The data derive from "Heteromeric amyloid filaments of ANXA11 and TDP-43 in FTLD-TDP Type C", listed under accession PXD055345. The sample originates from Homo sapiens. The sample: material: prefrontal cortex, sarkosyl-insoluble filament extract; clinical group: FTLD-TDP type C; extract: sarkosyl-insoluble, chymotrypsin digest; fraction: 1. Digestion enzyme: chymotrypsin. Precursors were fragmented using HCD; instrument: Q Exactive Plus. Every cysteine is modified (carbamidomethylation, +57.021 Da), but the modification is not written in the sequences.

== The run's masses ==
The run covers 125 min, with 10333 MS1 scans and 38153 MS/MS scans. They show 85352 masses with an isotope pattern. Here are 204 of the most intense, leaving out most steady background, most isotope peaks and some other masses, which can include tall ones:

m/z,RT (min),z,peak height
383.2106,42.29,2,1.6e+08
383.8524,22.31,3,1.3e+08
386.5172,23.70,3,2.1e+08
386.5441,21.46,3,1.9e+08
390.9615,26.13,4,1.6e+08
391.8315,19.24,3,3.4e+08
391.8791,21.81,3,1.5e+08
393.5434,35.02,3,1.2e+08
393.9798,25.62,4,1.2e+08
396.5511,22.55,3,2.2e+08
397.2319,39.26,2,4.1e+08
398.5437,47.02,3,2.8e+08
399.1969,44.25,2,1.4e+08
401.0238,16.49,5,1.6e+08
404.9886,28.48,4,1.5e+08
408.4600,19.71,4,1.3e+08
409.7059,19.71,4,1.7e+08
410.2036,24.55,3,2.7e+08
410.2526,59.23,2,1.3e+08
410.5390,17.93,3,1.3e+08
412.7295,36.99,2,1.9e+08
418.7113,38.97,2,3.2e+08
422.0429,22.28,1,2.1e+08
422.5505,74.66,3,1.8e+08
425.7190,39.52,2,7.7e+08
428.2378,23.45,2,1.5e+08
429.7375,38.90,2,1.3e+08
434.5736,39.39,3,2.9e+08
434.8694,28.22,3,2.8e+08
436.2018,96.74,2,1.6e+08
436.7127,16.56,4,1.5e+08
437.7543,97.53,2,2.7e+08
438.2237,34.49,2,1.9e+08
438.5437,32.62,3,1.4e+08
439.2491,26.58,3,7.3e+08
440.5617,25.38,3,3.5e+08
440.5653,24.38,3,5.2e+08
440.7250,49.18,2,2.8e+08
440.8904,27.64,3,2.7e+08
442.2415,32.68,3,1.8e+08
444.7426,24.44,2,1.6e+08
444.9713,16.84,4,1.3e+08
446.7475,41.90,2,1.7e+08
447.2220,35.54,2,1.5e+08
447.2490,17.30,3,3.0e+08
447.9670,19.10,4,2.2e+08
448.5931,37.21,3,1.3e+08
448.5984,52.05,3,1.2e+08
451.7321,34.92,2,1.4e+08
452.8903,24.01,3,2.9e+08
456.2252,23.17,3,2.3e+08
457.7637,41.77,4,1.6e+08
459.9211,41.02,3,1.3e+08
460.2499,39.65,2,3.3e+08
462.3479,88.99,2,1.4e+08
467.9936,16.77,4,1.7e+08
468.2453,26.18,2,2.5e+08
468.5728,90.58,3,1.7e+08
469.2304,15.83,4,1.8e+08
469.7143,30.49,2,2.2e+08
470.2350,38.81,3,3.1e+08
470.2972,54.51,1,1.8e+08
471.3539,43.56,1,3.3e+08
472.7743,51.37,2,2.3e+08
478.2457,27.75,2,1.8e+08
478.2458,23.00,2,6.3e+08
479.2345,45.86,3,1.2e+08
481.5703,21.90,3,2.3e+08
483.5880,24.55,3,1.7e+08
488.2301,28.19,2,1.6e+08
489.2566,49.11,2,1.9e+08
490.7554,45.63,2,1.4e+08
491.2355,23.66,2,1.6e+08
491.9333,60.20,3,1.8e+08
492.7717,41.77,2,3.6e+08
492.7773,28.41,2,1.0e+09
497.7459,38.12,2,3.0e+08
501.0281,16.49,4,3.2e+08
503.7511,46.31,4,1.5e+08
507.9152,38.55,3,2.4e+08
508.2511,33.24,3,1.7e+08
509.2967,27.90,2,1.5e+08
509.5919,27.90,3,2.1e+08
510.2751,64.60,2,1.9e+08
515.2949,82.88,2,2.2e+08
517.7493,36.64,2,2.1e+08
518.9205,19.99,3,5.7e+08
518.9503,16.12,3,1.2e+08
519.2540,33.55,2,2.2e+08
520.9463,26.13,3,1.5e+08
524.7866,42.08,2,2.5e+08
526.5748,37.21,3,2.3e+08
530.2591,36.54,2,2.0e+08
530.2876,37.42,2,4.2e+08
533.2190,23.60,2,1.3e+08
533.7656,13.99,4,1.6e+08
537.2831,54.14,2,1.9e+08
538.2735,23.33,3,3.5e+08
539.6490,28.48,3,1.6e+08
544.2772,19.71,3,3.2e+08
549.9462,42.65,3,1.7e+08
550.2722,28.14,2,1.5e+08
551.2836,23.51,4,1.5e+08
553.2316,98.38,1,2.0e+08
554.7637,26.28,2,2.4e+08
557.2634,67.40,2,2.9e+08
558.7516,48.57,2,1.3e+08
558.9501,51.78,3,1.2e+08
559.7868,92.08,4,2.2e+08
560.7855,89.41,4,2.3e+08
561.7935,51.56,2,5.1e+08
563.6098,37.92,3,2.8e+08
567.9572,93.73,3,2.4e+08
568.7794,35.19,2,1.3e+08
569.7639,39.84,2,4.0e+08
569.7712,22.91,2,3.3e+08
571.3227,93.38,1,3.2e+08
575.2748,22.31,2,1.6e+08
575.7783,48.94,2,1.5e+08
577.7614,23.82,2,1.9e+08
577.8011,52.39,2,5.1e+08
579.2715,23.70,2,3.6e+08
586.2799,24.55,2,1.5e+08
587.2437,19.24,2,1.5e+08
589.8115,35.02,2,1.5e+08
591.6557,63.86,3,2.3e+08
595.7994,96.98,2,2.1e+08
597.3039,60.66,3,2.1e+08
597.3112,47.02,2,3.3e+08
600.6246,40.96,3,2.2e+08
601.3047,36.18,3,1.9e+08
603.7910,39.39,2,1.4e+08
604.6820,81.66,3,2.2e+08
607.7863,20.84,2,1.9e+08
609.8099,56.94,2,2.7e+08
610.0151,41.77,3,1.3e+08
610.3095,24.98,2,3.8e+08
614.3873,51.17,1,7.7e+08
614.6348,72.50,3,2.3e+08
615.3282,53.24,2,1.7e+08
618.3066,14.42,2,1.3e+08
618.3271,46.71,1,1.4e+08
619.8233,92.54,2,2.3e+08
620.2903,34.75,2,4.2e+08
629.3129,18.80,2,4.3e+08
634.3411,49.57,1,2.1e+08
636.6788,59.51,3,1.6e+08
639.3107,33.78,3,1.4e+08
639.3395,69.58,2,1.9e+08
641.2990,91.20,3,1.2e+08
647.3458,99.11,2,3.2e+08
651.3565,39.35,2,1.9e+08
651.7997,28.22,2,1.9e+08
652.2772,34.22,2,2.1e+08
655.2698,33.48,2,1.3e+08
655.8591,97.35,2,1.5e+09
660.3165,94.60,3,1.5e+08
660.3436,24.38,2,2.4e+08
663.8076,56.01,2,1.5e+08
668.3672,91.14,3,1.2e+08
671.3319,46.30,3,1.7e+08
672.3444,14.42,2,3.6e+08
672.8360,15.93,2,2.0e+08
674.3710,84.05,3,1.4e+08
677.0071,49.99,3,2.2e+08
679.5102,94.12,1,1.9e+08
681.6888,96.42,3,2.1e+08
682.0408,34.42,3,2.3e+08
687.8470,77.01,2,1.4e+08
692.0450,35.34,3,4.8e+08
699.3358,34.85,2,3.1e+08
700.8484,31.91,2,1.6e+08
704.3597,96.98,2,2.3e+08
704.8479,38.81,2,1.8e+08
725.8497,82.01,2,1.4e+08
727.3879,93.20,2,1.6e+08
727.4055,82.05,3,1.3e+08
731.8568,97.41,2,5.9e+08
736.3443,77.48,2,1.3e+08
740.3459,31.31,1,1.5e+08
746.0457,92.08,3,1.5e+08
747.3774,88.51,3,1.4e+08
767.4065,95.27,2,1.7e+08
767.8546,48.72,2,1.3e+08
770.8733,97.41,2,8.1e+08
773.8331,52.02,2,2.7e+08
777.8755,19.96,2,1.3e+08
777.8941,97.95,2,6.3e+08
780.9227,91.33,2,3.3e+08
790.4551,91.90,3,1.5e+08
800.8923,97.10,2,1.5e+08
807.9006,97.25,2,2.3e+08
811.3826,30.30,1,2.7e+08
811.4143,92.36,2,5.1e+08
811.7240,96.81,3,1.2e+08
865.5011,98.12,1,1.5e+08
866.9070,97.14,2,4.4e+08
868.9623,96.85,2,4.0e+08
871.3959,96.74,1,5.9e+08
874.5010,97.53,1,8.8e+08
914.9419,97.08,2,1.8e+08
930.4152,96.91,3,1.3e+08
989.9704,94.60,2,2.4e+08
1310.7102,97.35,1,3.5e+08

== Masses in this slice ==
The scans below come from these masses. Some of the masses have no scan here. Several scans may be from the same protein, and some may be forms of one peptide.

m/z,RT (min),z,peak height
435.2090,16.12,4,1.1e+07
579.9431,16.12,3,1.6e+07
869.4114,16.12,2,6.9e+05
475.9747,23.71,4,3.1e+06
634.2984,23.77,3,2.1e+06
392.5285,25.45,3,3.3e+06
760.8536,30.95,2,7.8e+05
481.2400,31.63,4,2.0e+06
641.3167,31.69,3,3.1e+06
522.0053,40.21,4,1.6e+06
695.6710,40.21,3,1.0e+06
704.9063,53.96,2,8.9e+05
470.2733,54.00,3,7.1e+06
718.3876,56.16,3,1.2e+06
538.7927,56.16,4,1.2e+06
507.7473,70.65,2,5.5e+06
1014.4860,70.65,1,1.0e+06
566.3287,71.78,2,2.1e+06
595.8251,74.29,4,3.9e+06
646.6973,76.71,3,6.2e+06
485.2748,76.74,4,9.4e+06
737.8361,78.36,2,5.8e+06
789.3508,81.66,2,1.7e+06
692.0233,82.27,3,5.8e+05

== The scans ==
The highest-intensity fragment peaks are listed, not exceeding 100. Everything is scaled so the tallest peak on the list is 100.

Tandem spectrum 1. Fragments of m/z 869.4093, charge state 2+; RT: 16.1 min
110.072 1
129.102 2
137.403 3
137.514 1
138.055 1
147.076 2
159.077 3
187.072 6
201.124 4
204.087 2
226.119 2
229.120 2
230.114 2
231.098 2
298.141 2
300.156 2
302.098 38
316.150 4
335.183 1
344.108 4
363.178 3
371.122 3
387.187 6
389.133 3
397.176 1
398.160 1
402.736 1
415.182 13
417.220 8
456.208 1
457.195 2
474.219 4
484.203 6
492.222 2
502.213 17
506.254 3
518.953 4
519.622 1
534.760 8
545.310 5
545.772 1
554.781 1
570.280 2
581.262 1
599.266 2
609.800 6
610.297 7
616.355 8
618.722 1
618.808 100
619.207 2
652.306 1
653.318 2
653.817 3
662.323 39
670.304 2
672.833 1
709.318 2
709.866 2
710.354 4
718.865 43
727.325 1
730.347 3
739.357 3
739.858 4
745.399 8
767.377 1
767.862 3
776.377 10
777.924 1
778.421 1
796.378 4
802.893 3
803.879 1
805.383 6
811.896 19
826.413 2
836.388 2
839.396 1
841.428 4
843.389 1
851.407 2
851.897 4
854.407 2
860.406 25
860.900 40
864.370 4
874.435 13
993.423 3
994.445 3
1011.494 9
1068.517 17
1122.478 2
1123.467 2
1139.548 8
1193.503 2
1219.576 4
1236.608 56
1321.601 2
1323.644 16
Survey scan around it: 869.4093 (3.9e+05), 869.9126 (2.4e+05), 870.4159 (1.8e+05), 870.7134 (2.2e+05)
ID: DADLSPAGHEEAKRGGQ
Reliability: 99%
Lower-ranked matches: none
Fragment assignments: y12 2+ (618.808), y12 (1236.608), y14 2+ (718.865), prec-NH3 2+ (860.900), y13 2+ (662.323), b3 (302.098), prec-H2O 2+ (860.406), y16 2+ (811.896), y10 (1068.517), b5 (502.213), y13 (1323.644), b4 (415.182), y8 (874.435), y15 2+ (776.377), y9 (1011.494), y4 (417.220), y7 (745.399), y6 (616.355), y10 2+ (534.760), y11 (1139.548), y12-NH3 2+ (610.297), a4 (387.187), b2 (187.072), b5-H2O (484.203), y12-H2O 2+ (609.800), y5 (545.310), int. DLS (316.150), int. LS (201.124), b14 2+ M+1 (739.858), y14-NH3 2+ (710.354), b16 2+ (796.378), y12-NH3 (1219.576), a5 (474.219), b10 (993.423), b15 2+ (767.862), y9 2+ (506.254), b14 2+ (739.357), b14-H2O 2+ (730.347), y16-H2O 2+ (802.893), int. PAGH (363.178), a2 (159.077), b11 (1122.478), b13 (1321.601), y14-H2O 2+ (709.866), b12 (1193.503), int. PAG (226.119), b6 (599.266), y11 2+ (570.280), int. ADL (300.156), int. PAGHE (492.222), b8-H2O (709.318), y1 (147.076), y13-H2O 2+ (653.318), b7 (670.304), int. DL (229.120), int. DLS-H2O (298.141), b8 (727.325), b4-H2O (397.176), y15-H2O 2+ (767.377), immonium H (110.072)

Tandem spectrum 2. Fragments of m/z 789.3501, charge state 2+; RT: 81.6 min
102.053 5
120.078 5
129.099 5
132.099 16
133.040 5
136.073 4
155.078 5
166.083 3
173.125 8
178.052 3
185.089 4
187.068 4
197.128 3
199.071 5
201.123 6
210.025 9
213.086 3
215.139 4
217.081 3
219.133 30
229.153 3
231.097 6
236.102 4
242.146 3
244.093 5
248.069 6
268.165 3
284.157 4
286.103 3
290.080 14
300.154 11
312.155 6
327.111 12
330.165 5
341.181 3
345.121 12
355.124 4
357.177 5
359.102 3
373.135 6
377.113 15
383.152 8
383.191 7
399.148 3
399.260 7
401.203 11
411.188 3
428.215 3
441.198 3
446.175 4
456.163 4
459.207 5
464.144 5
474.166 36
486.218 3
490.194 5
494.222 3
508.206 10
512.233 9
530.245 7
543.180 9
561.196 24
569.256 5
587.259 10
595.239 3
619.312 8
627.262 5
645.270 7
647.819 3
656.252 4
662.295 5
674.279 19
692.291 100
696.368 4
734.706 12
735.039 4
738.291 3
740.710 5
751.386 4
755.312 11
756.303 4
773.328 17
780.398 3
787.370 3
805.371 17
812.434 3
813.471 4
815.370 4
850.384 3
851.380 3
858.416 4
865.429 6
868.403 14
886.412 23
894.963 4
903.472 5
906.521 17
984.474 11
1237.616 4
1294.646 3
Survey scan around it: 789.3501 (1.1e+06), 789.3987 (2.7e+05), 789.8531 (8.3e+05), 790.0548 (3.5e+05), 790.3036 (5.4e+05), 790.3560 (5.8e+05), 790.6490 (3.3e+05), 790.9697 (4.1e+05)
ID: ADLTEDQLPSCESL
Reliability: 99%
Lower-ranked matches: none
Fragment assignments: y6 (692.291), int. PSCE (474.166), y2 (219.133), int. PSCES (561.196), b8 (886.412), y6-H2O (674.279), y7 (805.371), b7 (773.328), int. SCE (377.113), b8-H2O (868.403), int. CE (290.080), int. PSC-H2O (327.111), int. PSC (345.121), b4 (401.203), b7-H2O (755.312), b3 (300.154), y4 (508.206), b5-H2O (512.233), b6 (645.270), b5 (530.245), b4-H2O (383.191), y2-H2O (201.123), int. TE (231.097), int. EDQ (373.135), int. SC (248.069), int. DQL (357.177), int. ES-H2O (199.071), int. SCES (464.144), int. DLTE (459.207), y3-H2O (330.165), int. DQ (244.093), y4-H2O (490.194), b6-H2O (627.262), int. EDQ-H2O (355.124), b2 (187.068), int. LT (215.139), b7-NH3 (756.303), a8 (858.416), int. LT-H2O (197.128), y5 (595.239), int. TE-H2O (213.086), int. EDQL (486.218), int. ES (217.081), int. SCE-H2O (359.102), y7-H2O (787.370)

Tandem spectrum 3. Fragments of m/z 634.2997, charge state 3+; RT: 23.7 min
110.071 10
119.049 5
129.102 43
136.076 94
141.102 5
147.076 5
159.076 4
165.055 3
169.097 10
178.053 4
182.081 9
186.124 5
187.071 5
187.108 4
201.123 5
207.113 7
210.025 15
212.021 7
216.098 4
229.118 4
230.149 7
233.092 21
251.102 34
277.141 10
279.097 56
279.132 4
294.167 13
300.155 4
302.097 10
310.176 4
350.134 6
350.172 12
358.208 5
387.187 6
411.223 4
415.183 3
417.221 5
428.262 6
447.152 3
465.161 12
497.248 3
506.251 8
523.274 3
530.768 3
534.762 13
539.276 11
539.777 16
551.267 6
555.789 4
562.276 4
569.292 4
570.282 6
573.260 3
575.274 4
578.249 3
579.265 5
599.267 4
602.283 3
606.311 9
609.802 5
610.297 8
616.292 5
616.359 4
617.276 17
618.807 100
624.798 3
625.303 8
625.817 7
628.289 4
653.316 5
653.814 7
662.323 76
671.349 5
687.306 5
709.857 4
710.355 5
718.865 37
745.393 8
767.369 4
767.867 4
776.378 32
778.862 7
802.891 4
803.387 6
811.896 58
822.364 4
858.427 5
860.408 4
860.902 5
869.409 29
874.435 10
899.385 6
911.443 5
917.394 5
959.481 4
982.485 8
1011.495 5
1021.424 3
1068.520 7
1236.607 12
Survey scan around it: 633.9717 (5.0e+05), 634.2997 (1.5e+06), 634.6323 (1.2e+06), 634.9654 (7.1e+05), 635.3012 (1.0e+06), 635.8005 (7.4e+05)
Compared with scan 1, the neutral mass is about 163.07 Da heavier. Recurring here: scan 1's y10 2+, y11 2+, y12, y12 2+, y13 2+, y14 2+, y15 2+ and y16 2+. Moved by the same mass: that scan's b3 to 465.161 (b4 here), b4 to 578.249 (b5 here).
ID: YDADLSPAGHEEAKRGGQ
Reliability: 99%
Lower-ranked matches: none
Fragment assignments: y12 2+ (618.807), immonium Y (136.076), y13 2+ (662.323), y16 2+ (811.896), b2 (279.097), y14 2+ (718.865), a2 (251.102), y15 2+ (776.378), y17 2+ (869.409), y10 2+ (534.762), b4 (465.161), y12 (1236.607), int. PA (169.097), y8 (874.435), immonium H (110.071), int. DAD (302.097), y9 2+ (506.251), y12-NH3 2+ (610.297), y7 (745.393), y10 (1068.520), y13-NH3 2+ (653.814), y11 2+ (570.282), y16-NH3 2+ (803.387), int. ADLS (387.187), b3 (350.134), y14-NH3 2+ (710.355), int. PA-CO (141.102), y13-H2O 2+ (653.316), y17-NH3 2+ (860.902), y2-NH3 (187.071), y9 (1011.495), y4 (417.221), int. LS (201.123), y12-H2O 2+ (609.802), y1 (147.076), y14-H2O 2+ (709.857), int. ADL (300.155), int. DL (229.118), y15-NH3 2+ (767.867), y17-H2O 2+ (860.408), y16-H2O 2+ (802.891), y15-H2O 2+ (767.369), prec-H2O 3+ (628.289), y9-H2O 2+ (497.248), b4-H2O (447.152), int. DADL (415.183), b5 (578.249)

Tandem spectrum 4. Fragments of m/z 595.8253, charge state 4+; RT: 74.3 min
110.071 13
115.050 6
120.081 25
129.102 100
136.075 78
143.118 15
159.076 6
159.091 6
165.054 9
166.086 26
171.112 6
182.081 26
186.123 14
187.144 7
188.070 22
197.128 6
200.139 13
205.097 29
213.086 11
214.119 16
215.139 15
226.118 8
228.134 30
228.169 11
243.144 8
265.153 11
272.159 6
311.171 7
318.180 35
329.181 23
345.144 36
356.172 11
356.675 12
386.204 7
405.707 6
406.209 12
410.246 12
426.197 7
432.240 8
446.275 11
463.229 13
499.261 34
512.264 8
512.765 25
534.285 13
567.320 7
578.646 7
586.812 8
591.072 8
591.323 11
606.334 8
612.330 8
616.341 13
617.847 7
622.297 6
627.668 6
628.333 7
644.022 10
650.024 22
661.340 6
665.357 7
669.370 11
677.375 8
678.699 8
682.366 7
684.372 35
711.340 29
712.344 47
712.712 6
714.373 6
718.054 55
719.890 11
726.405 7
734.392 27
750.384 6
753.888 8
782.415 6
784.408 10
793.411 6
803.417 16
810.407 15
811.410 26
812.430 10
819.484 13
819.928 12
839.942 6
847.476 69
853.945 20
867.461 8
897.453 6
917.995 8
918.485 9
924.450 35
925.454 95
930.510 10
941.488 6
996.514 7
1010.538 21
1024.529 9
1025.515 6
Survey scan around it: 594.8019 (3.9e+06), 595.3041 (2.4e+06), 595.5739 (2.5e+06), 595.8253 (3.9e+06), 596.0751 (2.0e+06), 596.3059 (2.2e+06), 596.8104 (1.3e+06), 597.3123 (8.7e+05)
ID: GGLTGLNKAETAAKHGEAQVKIW isolated at M+1
Reliability: 99%
Lower-ranked matches: none
Fragment assignments: y20 3+ (718.054), y19 3+ (684.372), y2 (318.180), b3 (228.134), y1 (205.097), y15-NH3 2+ (811.410), b4 (329.181), b18 2+ (853.945), a3 (200.139), immonium H (110.071), y9 2+ (534.285), y15 2+ (819.928), y13 2+ (719.890), y12 2+ (669.370), prec-NH3 4+ (591.323), y3 (446.275), y8 (930.510), y14 2+ (784.408), b11-H2O (1024.529), prec-H2O 4+ (591.072), y18 3+ (665.357), b4-H2O (311.171), b5 (386.204), b11-NH3 (1025.515), immonium W (159.091), y17 3+ (627.668), b2 (115.050), int. GLT (272.159)

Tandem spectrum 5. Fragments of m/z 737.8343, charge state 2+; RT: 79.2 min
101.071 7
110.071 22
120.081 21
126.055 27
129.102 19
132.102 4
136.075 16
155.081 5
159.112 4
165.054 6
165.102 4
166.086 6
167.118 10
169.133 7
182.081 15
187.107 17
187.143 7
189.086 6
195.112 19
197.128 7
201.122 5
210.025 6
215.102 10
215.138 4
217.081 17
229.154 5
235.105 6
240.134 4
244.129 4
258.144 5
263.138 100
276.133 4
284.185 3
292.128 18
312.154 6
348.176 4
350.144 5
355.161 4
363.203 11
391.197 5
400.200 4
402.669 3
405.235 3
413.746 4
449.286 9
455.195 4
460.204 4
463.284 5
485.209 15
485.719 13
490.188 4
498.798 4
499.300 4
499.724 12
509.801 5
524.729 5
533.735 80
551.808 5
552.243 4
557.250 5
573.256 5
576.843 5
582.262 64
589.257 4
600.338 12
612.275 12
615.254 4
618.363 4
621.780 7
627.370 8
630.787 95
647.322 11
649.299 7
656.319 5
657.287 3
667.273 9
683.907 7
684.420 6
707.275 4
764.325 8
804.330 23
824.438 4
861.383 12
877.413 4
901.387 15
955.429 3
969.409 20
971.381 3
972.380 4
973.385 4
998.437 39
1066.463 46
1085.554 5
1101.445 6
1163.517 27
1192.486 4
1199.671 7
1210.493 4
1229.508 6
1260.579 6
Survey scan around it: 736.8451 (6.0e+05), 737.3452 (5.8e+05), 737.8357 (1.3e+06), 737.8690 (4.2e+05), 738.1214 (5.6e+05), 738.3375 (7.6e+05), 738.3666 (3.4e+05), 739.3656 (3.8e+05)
ID: DVPPPPMEPDHPF
Reliability: 99%
Lower-ranked matches: none
Fragment assignments: y2 (263.138), y11 2+ (630.787), y9 2+ (533.735), y10 2+ (582.262), y9 (1066.463), y10 (1163.517), immonium H (110.071), immonium F (120.081), y8 (969.409), int. PP (195.112), a2 (187.107), y8 2+ (485.209), y5 (612.275), b2 (215.102), int. PP-CO (167.118), int. PPMEPD (667.273), y11-H2O 2+ (621.780), int. VP (197.128), int. VP-CO (169.133), int. PPPPME (649.299), y11 (1260.579), b3 (312.154), y1 (166.086), y10-H2O 2+ (573.256), b4-H2O (391.197), y9-H2O 2+ (524.729), int. PDH (350.144), y3 (400.200), int. PMEPDH (707.275), int. PPME (455.195), int. PPPME (552.243)

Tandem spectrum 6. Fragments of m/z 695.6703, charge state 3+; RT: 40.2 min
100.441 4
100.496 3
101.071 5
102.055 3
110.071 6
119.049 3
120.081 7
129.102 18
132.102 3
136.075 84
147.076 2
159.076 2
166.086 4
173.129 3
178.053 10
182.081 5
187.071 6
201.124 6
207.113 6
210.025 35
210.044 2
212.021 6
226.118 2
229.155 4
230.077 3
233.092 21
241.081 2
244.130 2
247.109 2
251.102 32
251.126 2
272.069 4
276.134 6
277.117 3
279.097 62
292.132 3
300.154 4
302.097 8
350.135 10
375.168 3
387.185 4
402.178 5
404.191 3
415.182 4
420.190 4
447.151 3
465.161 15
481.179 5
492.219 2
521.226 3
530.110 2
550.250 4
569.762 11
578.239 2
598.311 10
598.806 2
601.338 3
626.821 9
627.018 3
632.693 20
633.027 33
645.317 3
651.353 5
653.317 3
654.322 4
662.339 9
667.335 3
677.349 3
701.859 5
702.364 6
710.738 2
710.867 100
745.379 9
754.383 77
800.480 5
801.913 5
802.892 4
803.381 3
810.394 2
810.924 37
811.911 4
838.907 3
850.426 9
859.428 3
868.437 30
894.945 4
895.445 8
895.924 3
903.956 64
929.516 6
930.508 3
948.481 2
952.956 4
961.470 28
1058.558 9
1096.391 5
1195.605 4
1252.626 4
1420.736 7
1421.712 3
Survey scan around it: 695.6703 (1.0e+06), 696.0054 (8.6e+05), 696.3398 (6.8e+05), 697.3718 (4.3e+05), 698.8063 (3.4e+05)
Relative to scan 3, this peptide measures about 184.11 Da heavier. Recurring here: scan 3's b2, b3, b4 and b5. Shifted by that mass, divided by the ion's charge: scan 3's y4 to 601.338 (y6 here), y7 to 929.516 (y9 here), y8 to 1058.558 (y10 here), y9 to 1195.605 (y11 here), y9 2+ to 598.311 (y11 2+ here).
ID: YDADLSPAGHEEAKRGGQAL
Reliability: 99%
Lower-ranked matches: none
Fragment assignments: y14 2+ (710.867), immonium Y (136.075), y15 2+ (754.383), y18 2+ (903.956), b2 (279.097), y16 2+ (810.924), a2 (251.102), y17 2+ (868.437), y19 2+ (961.470), b4 (465.161), y11 2+ (598.311), b3 (350.135), y10 (1058.558), y15-H2O 2+ (745.379), y13 2+ (662.339), y12 2+ (626.821), int. DAD (302.097), y18-NH3 2+ (895.445), y14 (1420.736), int. DA (187.071), immonium H (110.071), int. LS (201.124), y9 (929.516), y14-H2O 2+ M+1 (702.364), y8 (800.480), y14-H2O 2+ (701.859), y16-H2O 2+ (801.913), immonium Q (101.071), y18-H2O 2+ (894.945), a5 (550.250), int. ADLS (387.185), y11 (1195.605), y19-NH3 2+ (952.956), y12 (1252.626), int. DADL (415.182), int. ADL (300.154), y6 (601.338), immonium E (102.055), y1 (132.102), y17-H2O 2+ (859.428), b4-H2O (447.151), int. LS-CO (173.129), int. DA-CO (159.076), int. PAG (226.118), b5 (578.239), int. PAGHE (492.219)

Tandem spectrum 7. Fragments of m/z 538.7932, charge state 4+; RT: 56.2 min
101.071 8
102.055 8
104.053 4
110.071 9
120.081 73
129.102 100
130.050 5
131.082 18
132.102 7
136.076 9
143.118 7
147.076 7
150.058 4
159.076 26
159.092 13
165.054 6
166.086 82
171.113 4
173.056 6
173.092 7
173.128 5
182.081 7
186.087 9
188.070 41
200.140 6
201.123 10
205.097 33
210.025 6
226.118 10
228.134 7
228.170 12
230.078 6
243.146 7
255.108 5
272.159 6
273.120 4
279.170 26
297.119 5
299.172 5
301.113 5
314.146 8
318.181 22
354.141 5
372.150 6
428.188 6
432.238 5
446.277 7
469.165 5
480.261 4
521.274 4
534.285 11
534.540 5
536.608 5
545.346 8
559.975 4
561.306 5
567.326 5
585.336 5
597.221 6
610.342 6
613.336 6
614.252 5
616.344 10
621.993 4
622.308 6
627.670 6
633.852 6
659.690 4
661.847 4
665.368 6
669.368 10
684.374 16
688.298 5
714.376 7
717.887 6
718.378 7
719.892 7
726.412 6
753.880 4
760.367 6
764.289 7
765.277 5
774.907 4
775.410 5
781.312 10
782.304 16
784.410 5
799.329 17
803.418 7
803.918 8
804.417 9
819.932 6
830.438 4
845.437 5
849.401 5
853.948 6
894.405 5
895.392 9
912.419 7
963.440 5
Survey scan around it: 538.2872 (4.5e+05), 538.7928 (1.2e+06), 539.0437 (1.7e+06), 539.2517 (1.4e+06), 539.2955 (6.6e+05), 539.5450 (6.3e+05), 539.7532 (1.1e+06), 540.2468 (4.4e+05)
ID: TGLNKAETAAKHGEAQVKIW
Reliability: 99%
Lower-ranked matches: none
Fragment assignments: y1 (205.097), b2 (159.076), y2 (318.181), a2 (131.082), y19 3+ (684.374), immonium W (159.092), y9 2+ (534.285), y12 2+ (669.368), b16 2+ (804.417), immonium H (110.071), immonium E (102.055), immonium Q (101.071), y4 (545.346), b7 (714.376), y3 (446.277), y13 2+ (719.892), b17 2+ (853.948), b3 (272.159), y15 2+ (819.932), y18 3+ (665.368), y17 3+ (627.670), y11 2+ (633.852), b6-H2O (567.326), y14-H2O 2+ (775.410), b17-NH3 2+ (845.437), b6 (585.336), y14 2+ (784.410), b16 3+ (536.608), prec-NH3 4+ (534.540), int. AQV (299.172), y13 3+ (480.261)

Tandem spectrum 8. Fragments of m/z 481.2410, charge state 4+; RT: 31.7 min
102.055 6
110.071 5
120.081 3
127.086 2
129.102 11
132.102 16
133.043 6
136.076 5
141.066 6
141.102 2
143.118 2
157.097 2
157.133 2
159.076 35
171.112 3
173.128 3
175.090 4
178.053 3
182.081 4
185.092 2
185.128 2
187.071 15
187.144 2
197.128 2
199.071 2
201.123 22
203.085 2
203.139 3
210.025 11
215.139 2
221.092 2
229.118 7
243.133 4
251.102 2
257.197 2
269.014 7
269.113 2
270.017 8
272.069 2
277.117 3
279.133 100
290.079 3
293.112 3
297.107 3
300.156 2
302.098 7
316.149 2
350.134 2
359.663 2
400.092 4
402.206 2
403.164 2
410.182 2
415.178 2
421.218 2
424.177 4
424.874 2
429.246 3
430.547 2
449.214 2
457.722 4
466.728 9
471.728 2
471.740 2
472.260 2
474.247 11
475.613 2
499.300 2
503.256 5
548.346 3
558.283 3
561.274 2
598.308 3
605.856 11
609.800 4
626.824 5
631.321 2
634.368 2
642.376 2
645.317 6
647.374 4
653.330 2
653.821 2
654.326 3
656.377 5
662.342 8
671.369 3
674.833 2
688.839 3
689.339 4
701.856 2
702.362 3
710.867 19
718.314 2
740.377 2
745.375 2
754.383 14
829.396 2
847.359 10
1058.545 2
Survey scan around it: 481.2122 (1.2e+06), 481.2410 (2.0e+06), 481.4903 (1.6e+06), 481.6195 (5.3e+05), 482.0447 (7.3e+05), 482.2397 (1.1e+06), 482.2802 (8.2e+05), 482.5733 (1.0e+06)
Relative to scan 6, this peptide measures about 163.05 Da lighter. The peaks in common include scan 6's y1, y11 2+, y12 2+, y13 2+, y14 2+ and y15 2+. Shifted by that mass: that scan's b4 to 302.098 (b3 here), b5 to 415.178 (b4 here).
ID: DADLSPAGHEEAKRGGQAL
Reliability: 99%
Lower-ranked matches: none
Fragment assignments: a2 (159.076), y14 2+ (710.867), y1 (132.102), b2 (187.071), y15 2+ (754.383), y14 3+ (474.247), y13 2+ (662.342), b3 (302.098), immonium E (102.055), y15 3+ (503.256), immonium H (110.071), y12 2+ (626.824), y2 (203.139), y11 2+ (598.308), y13-NH3 2+ M+1 (654.326), y15-H2O 2+ (745.375), int. ADL (300.156), y13-H2O 2+ (653.330), int. DLS (316.149), b4 (415.178), y13-NH3 2+ (653.821), y2-H2O (185.128), y14-H2O 2+ (701.856)

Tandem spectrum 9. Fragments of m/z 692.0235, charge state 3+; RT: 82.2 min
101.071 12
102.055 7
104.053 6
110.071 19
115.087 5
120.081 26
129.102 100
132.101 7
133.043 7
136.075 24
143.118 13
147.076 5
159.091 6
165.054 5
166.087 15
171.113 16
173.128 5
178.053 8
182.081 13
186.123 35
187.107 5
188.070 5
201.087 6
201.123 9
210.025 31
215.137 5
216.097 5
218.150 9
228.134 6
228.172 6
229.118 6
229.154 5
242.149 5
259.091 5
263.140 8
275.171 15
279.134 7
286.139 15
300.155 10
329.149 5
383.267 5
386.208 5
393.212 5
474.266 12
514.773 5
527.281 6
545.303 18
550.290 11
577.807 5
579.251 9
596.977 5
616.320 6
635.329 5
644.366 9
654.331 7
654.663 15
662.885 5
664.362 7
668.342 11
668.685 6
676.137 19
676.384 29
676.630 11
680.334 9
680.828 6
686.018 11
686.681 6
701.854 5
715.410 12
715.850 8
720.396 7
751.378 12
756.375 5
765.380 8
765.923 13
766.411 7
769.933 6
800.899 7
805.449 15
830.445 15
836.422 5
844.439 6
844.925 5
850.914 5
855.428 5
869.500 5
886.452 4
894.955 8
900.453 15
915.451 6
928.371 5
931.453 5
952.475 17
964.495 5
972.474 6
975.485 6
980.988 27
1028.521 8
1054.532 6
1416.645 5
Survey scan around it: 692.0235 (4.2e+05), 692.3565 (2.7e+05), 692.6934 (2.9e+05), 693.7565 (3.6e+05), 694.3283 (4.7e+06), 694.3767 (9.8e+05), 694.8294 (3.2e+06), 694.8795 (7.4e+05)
ID: LGDEETVRKAMEAVAAQGKA
Reliability: 99%
Lower-ranked matches: none
Fragment assignments: y19 2+ (980.988), y6 (545.303), y18 2+ (952.475), b2 (171.113), b8 (900.453), y3 (275.171), y19 3+ M+1 (654.663), b3 (286.139), y16 2+ (830.445), a2 (143.118), y15 2+ (765.923), y5 (474.266), y8 (715.410), immonium Q (101.071), b10 2+ (550.290), prec-H2O 3+ (686.018), int. EAV (300.155), y2 (218.150), b12 2+ (680.334), y2-NH3 (201.123), y7 (644.366), b13 2+ (715.850), b9 (1028.521), y17 2+ (894.955), b14 2+ (765.380), b15 2+ (800.899), y19 3+ (654.331), immonium E (102.055), immonium M (104.053), y19-NH3 2+ (972.474), y9 (844.439), y10 (975.485), int. AVA (242.149), b16 2+ (836.422), y17 3+ (596.977), b14-H2O 2+ (756.375), b9 2+ (514.773), y4-NH3 (386.208), y17-NH3 2+ (886.452)

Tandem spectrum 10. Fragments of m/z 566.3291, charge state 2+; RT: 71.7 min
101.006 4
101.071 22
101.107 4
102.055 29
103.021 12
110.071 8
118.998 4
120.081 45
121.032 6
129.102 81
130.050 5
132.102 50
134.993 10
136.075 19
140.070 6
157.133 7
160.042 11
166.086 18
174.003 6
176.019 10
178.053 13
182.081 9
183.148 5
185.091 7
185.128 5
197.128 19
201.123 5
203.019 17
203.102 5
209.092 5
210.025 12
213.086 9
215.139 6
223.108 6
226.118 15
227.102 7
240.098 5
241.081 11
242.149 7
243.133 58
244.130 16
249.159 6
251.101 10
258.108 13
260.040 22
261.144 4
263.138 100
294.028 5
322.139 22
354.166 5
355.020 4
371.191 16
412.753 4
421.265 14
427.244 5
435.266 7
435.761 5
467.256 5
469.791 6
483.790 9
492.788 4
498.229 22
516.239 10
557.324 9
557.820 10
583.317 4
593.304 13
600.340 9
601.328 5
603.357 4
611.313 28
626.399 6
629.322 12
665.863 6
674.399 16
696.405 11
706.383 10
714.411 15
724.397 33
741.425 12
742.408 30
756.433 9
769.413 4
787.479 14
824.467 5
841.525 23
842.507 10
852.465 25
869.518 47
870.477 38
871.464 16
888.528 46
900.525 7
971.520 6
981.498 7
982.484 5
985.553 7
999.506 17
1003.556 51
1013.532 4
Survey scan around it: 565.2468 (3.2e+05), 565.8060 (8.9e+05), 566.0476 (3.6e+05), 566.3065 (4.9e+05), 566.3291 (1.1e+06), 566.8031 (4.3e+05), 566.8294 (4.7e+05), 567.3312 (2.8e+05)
ID: KDTIARALPF
Reliability: 99%
Lower-ranked matches: none
Fragment assignments: y2 (263.138), y9 (1003.556), b8 (869.518), y8 (888.528), immonium F (120.081), a8 (841.525), y1 (166.086), b2 (244.130), y6 (674.399), b2-H2O (226.118), y7 (787.479), prec-NH3 2+ (557.820), b7 (756.433), b9 2+ (483.790), prec-H2O 2+ (557.324), b2-NH3 (227.102), b8 2+ (435.266), y9-H2O (985.553), y8-H2O 2+ (435.761), a1 (101.107), y5 (603.357)

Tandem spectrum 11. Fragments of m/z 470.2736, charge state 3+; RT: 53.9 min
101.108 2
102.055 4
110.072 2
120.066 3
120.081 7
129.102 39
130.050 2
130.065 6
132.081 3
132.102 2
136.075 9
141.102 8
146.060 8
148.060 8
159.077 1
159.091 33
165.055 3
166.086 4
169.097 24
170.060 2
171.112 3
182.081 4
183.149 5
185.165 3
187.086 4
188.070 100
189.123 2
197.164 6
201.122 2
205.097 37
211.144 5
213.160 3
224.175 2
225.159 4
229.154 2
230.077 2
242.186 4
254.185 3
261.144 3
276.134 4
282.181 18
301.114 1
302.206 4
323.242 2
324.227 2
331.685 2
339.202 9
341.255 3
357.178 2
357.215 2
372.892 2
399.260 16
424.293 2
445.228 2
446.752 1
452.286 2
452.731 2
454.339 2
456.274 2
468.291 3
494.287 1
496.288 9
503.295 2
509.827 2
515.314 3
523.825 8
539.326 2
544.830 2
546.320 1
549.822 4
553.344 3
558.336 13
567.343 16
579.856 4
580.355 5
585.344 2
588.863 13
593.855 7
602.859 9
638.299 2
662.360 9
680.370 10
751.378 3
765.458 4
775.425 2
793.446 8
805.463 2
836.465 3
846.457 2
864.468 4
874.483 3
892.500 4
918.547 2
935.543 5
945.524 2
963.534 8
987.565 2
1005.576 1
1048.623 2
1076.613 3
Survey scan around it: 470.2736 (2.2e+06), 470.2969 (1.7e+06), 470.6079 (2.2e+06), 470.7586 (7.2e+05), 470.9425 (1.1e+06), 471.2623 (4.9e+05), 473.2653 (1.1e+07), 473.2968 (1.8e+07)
ID: KLVLIRHGESAW
Reliability: 99%
Lower-ranked matches: none
Fragment assignments: y1 (205.097), immonium W (159.091), b10 2+ (567.343), b10-H2O 2+ (558.336), b11 2+ (602.859), b9 2+ (523.825), b11-H2O 2+ (593.855), y2 (276.134), b2-NH3 (225.159), immonium E (102.055), b2 (242.186), y1-H2O (187.086), b9-NH3 2+ (515.314), b3 (341.255), b3-NH3 (324.227), immonium H (110.072), b2-H2O (224.175), a1 (101.108), b3-H2O (323.242), b4 (454.339)

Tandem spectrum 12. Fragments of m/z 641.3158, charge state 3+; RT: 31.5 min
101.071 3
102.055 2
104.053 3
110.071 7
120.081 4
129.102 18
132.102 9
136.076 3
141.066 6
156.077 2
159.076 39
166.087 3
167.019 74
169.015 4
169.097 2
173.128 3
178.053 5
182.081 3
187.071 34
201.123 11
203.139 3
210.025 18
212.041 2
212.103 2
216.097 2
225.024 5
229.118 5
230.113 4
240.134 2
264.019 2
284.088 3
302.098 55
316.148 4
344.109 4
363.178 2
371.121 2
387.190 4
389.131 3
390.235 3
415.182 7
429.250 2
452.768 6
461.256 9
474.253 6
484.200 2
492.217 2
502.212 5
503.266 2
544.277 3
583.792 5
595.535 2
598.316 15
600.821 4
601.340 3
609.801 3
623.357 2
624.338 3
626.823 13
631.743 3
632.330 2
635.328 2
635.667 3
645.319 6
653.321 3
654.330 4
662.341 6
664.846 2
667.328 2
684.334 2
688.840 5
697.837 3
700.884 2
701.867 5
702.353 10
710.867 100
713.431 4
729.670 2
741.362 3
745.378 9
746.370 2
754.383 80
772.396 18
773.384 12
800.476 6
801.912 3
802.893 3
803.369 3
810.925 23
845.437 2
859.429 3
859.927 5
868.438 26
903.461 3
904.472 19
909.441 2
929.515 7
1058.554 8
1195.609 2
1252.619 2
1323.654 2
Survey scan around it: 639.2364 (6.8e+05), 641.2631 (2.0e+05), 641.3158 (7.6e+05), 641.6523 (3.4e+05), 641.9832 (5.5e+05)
Same neutral mass as scan 8, in a different charge state and at about the same time. Recurring here: scan 8's b4, y1, y2, y11 2+, y12 2+, y13 2+, y14 2+ and y15 2+.
ID: DADLSPAGHEEAKRGGQAL
Reliability: 99%
Lower-ranked matches: none
Fragment assignments: y14 2+ (710.867), y15 2+ (754.383), b3 (302.098), a2 (159.076), b2 (187.071), y17 2+ (868.438), y16 2+ (810.925), y11 2+ (598.316), y12 2+ (626.823), int. LS (201.123), y14-NH3 2+ (702.353), y15-H2O 2+ (745.378), y1 (132.102), y10 (1058.554), b4 (415.182), immonium H (110.071), y9 (929.515), y13 2+ (662.341), y8 (800.476), b5 (502.212), y17-NH3 2+ (859.927), int. DL (229.118), y14-H2O 2+ (701.867), int. DLS (316.148), y6 (601.340), int. LS-CO (173.128), b3-H2O (284.088), immonium Q (101.071), y17-H2O 2+ (859.429), y2 (203.139), immonium E (102.055), int. PAGHE (492.217), int. PAGH (363.178), b5-H2O (484.200), y11 (1195.609), int. PA (169.097)

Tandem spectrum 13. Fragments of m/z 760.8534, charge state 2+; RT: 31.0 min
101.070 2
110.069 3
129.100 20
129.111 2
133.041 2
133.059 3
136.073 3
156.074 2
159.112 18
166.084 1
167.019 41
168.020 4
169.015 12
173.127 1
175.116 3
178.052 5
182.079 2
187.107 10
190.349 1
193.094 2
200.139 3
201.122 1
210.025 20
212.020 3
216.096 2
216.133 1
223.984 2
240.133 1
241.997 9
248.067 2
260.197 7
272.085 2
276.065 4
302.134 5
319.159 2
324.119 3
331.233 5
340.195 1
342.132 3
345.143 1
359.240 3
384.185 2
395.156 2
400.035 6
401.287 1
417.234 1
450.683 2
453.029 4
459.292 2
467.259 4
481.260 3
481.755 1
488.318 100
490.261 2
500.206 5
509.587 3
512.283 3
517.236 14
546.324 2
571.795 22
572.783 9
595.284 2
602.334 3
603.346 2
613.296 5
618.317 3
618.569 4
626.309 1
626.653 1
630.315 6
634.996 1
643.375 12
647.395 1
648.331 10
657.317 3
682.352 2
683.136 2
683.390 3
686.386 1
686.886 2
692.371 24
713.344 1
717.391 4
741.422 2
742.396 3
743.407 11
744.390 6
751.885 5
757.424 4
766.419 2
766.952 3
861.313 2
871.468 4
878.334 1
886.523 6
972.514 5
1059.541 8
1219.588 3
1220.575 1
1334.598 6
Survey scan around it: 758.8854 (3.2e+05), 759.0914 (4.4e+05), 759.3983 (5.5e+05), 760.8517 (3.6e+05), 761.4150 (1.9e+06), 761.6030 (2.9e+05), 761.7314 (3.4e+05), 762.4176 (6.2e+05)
ID: SVDCSTNNPSQAKL
Reliability: 99%
Lower-ranked matches: none
Fragment assignments: a2 (159.112), y6 (643.375), b2 (187.107), y10 (1059.541), y2 (260.197), y12 (1334.598), y3 (331.233), y9 (972.514), b3 (302.134), y7 (757.424), y8 (871.468), y5 (546.324), y4 (459.292), immonium Q (101.070), b8 (878.334)

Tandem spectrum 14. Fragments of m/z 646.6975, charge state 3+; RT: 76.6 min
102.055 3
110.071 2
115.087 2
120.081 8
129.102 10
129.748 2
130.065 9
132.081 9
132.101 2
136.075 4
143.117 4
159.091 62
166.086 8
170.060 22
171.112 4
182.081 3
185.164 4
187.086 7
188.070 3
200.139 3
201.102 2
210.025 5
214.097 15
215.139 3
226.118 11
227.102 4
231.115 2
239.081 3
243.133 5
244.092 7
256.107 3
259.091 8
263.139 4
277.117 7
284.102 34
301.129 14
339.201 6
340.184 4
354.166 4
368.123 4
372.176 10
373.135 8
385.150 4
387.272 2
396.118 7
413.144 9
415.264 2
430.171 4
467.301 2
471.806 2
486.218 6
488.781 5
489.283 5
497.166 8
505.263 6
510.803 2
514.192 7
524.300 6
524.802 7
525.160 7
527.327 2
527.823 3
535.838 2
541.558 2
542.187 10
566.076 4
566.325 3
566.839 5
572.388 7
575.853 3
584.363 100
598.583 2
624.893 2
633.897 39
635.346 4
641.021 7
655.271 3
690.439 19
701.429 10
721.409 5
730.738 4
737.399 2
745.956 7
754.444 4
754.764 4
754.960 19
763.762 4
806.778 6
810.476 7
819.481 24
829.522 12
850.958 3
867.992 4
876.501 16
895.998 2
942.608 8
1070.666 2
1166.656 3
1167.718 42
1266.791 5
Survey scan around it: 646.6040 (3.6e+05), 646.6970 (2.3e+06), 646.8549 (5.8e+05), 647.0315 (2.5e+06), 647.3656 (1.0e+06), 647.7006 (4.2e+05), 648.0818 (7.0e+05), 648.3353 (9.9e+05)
ID: WNEEIVPQIKEGKRVL
Reliability: 99%
Lower-ranked matches: none
Fragment assignments: y10 2+ (584.363), immonium W (159.091), y10 (1167.718), y11 2+ (633.897), b2-NH3 (284.102), y14 2+ (819.481), y13 2+ (754.960), y12 2+ (690.439), y15 2+ (876.501), b2 (301.129), y7 (829.522), int. PQ (226.118), int. EEI (372.176), b4-NH3 (542.187), y6 (701.429), b3-NH3 (413.144), int. EE (259.091), int. NEE (373.135), y8 (942.608), y5 (572.388), y14-H2O 2+ (810.476), y13-H2O 2+ (745.956), prec-NH3 3+ (641.021), int. NE (244.092), int. NEEI (486.218), int. PQI (339.201), int. EI (243.133), y11 (1266.791), y15-NH3 2+ (867.992), b3 (430.171), int. EEI-H2O (354.166), immonium E (102.055), y10-NH3 2+ (575.853), b5-NH3 (655.271), int. EI-CO (215.139), y8 2+ (471.806), y11-H2O 2+ (624.893), y9 2+ (535.838), y9 (1070.666), y9-NH3 2+ (527.327), y3 (387.272), y7 2+ (415.264), y1 (132.101)

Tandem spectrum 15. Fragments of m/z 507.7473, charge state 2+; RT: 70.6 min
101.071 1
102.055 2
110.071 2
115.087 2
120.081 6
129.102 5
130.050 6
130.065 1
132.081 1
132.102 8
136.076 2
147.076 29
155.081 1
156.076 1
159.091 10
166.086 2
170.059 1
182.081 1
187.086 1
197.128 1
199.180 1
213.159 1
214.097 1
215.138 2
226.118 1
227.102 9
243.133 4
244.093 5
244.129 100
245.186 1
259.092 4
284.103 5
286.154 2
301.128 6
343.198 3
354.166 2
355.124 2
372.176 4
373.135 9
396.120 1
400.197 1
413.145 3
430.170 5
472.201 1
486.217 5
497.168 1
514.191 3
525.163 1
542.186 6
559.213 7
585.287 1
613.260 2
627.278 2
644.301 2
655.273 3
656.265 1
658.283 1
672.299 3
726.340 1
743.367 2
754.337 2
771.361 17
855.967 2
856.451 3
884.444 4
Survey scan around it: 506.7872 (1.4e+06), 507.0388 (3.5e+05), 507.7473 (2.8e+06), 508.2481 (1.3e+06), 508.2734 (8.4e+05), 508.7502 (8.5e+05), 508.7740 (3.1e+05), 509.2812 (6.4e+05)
Against scan 14, this peptide measures about 923.59 Da lighter. Recurring here: scan 14's b2 and b3. Shifted by that mass: that scan's y9 to 147.076 (y1 here), y10 to 244.129 (y2 here), y11 to 343.198 (y3 here).
ID: WNEEIVPQ
Reliability: 99%
Lower-ranked matches: none
Fragment assignments: y2 (244.129), y1 (147.076), b6 (771.361), immonium W (159.091), y2-NH3 (227.102), int. NEE (373.135), b4 (559.213), b4-NH3 (542.186), b2 (301.128), y1-NH3 (130.050), b2-NH3 (284.103), int. NEEI (486.217), b3 (430.170), int. NE (244.093), int. EEI (372.176), int. EE (259.092), int. EI (243.133), b5 (672.299), b3-NH3 (413.145), y3 (343.198), b5-NH3 (655.273), immonium E (102.055), a6 (743.367), a5 (644.301), int. EEI-H2O (354.166), int. NEE-H2O (355.124), int. EI-CO (215.138), b6-NH3 (754.337), immonium Q (101.071), y2-H2O (226.118), int. VP (197.128), int. IV (213.159)

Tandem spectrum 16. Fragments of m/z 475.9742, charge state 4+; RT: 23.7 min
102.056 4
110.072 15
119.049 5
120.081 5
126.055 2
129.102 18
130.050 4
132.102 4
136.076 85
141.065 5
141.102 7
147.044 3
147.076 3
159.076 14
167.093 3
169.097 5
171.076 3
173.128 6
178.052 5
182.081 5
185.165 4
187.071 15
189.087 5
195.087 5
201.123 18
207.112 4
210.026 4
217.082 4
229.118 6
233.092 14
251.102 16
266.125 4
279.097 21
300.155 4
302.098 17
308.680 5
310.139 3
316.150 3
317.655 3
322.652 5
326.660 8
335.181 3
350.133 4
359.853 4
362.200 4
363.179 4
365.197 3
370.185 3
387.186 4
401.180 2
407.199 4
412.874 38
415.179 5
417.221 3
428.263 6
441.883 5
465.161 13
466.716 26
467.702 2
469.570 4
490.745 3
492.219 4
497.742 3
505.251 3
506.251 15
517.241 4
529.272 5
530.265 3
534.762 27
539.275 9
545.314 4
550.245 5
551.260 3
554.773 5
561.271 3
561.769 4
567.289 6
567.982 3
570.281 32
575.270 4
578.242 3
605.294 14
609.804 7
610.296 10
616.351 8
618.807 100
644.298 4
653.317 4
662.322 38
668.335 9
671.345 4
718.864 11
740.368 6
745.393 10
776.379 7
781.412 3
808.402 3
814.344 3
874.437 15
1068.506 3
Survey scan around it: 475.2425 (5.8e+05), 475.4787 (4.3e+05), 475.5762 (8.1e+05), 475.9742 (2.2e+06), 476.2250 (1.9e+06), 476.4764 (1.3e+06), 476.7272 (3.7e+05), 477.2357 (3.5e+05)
The same neutral mass as scan 3, in a different charge state and at about the same time. Shared peaks include that scan's y8, y9 2+, y10 2+, y11 2+, y12 2+, y13 2+, y14 2+ and y15 2+.
ID: YDADLSPAGHEEAKRGGQ
Reliability: 99%
Lower-ranked matches: none
Fragment assignments: y12 2+ (618.807), immonium Y (136.076), y13 2+ (662.322), y12 3+ (412.874), y11 2+ (570.281), y10 2+ (534.762), b2 (279.097), int. LS (201.123), int. DAD (302.098), a2 (251.102), y2-NH3 (187.071), y9 2+ (506.251), immonium H (110.072), y8 (874.437), b4 (465.161), y14 2+ (718.864), y7 (745.393), y12-NH3 2+ (610.296), y6 (616.351), y15 2+ (776.379), y12-H2O 2+ (609.804), int. PA-CO (141.102), int. DL (229.118), int. LS-CO (173.128), y6 2+ (308.680), y13 3+ (441.883), int. DADL (415.179), int. PA (169.097), int. GH (195.087), int. PAGHE (492.219), y13-H2O 2+ (653.317), immonium E (102.056), y11-NH3 2+ (561.769), int. ADLS (387.186), b3 (350.133), int. ADL (300.155), y5 (545.314), int. AGH (266.125), int. PAGH (363.179), y1-NH3 (130.050), int. DLS (316.150), y4 (417.221), y11-H2O 2+ (561.271), y1 (147.076), b5 (578.242), y9-NH3 2+ (497.742), int. GH-CO (167.093)

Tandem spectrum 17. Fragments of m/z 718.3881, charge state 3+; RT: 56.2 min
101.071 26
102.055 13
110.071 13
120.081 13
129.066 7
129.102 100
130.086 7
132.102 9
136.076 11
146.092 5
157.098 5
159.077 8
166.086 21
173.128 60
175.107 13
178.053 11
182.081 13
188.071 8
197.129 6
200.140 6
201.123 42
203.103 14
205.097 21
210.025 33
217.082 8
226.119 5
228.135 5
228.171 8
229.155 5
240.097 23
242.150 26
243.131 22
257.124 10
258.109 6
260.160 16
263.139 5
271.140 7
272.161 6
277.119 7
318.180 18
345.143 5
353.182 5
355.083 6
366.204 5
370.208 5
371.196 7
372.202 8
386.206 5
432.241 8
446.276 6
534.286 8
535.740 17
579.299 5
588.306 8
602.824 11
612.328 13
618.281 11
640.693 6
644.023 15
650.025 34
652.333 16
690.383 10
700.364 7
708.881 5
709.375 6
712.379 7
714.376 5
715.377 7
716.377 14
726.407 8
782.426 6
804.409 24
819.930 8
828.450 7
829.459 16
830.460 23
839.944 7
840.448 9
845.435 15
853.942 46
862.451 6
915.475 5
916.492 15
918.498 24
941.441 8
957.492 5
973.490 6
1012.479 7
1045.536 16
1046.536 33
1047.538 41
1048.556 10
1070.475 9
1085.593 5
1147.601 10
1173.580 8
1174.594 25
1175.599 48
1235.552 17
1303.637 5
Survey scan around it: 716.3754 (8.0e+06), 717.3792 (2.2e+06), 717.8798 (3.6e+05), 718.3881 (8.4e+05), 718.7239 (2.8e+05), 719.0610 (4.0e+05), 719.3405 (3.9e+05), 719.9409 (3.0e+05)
ID: TGLNKAETAAKHGEAQVKIW isolated at M+1
Reliability: 99%
Lower-ranked matches: none
Fragment assignments: b17 2+ (853.942), immonium Q (101.071), b16 2+ (804.409), y1 (205.097), y2 (318.180), b17-NH3 2+ (845.435), immonium H (110.071), immonium E (102.055), b12-H2O 2+ (602.824), y15 2+ (819.930), b2 (159.077), y9 2+ (534.286), b7 M+1 (715.377), prec-NH3 3+ (712.379), b3 (272.161), y3 (446.276), b11 (1085.593), b4 (386.206), b7 (714.376), b10 (957.492)

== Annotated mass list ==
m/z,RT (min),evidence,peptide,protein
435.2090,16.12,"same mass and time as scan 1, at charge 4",DADLSPAGHEEAKRGGQ,PGAM1 (or a close relative)
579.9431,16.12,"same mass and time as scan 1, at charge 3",DADLSPAGHEEAKRGGQ,PGAM1 (or a close relative)
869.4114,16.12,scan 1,DADLSPAGHEEAKRGGQ,PGAM1 (or a close relative)
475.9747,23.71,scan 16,YDADLSPAGHEEAKRGGQ,PGAM1 (or a close relative)
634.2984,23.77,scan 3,YDADLSPAGHEEAKRGGQ,PGAM1 (or a close relative)
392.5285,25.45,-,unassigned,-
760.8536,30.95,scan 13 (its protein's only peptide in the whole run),SVDCSTNNPSQAKL,CLU (rests on one peptide)
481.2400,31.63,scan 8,DADLSPAGHEEAKRGGQAL,PGAM1 (or a close relative)
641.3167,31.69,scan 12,DADLSPAGHEEAKRGGQAL,PGAM1 (or a close relative)
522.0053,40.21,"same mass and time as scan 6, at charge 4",YDADLSPAGHEEAKRGGQAL,PGAM1 (or a close relative)
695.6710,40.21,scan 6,YDADLSPAGHEEAKRGGQAL,PGAM1 (or a close relative)
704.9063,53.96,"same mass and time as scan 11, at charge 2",KLVLIRHGESAW,PGAM1
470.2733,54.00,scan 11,KLVLIRHGESAW,PGAM1
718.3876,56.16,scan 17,TGLNKAETAAKHGEAQVKIW isolated at M+1,PGAM1 (or a close relative)
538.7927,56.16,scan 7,TGLNKAETAAKHGEAQVKIW,PGAM1 (or a close relative)
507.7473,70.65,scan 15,WNEEIVPQ,PGAM1 (or a close relative)
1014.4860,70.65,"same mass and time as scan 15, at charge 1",WNEEIVPQ,PGAM1 (or a close relative)
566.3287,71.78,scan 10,KDTIARALPF,PGAM1 (or a close relative)
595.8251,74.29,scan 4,GGLTGLNKAETAAKHGEAQVKIW isolated at M+1,PGAM1 (or a close relative)
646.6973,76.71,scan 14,WNEEIVPQIKEGKRVL,PGAM1 (or a close relative)
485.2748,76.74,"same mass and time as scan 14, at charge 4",WNEEIVPQIKEGKRVL,PGAM1 (or a close relative)
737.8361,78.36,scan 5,DVPPPPMEPDHPF,PGAM1 (or a close relative)
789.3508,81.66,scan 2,ADLTEDQLPSCESL,PGAM1
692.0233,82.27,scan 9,LGDEETVRKAMEAVAAQGKA,PGAM1 (or a close relative)

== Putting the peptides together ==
- Scans 1, 2, 3, 4, 5, 6, 7, 8, 9, 10, 11, 12, 14, 15, 16 and 17: 13 peptides of Phosphoglycerate mutase 1 (PGAM1, P18669). These scans cover residues 5-16, 26-45, 93-115, 120-132, 143-182 and 233-252 of its 254 residues. 11 of the peptides could also come from a close relative.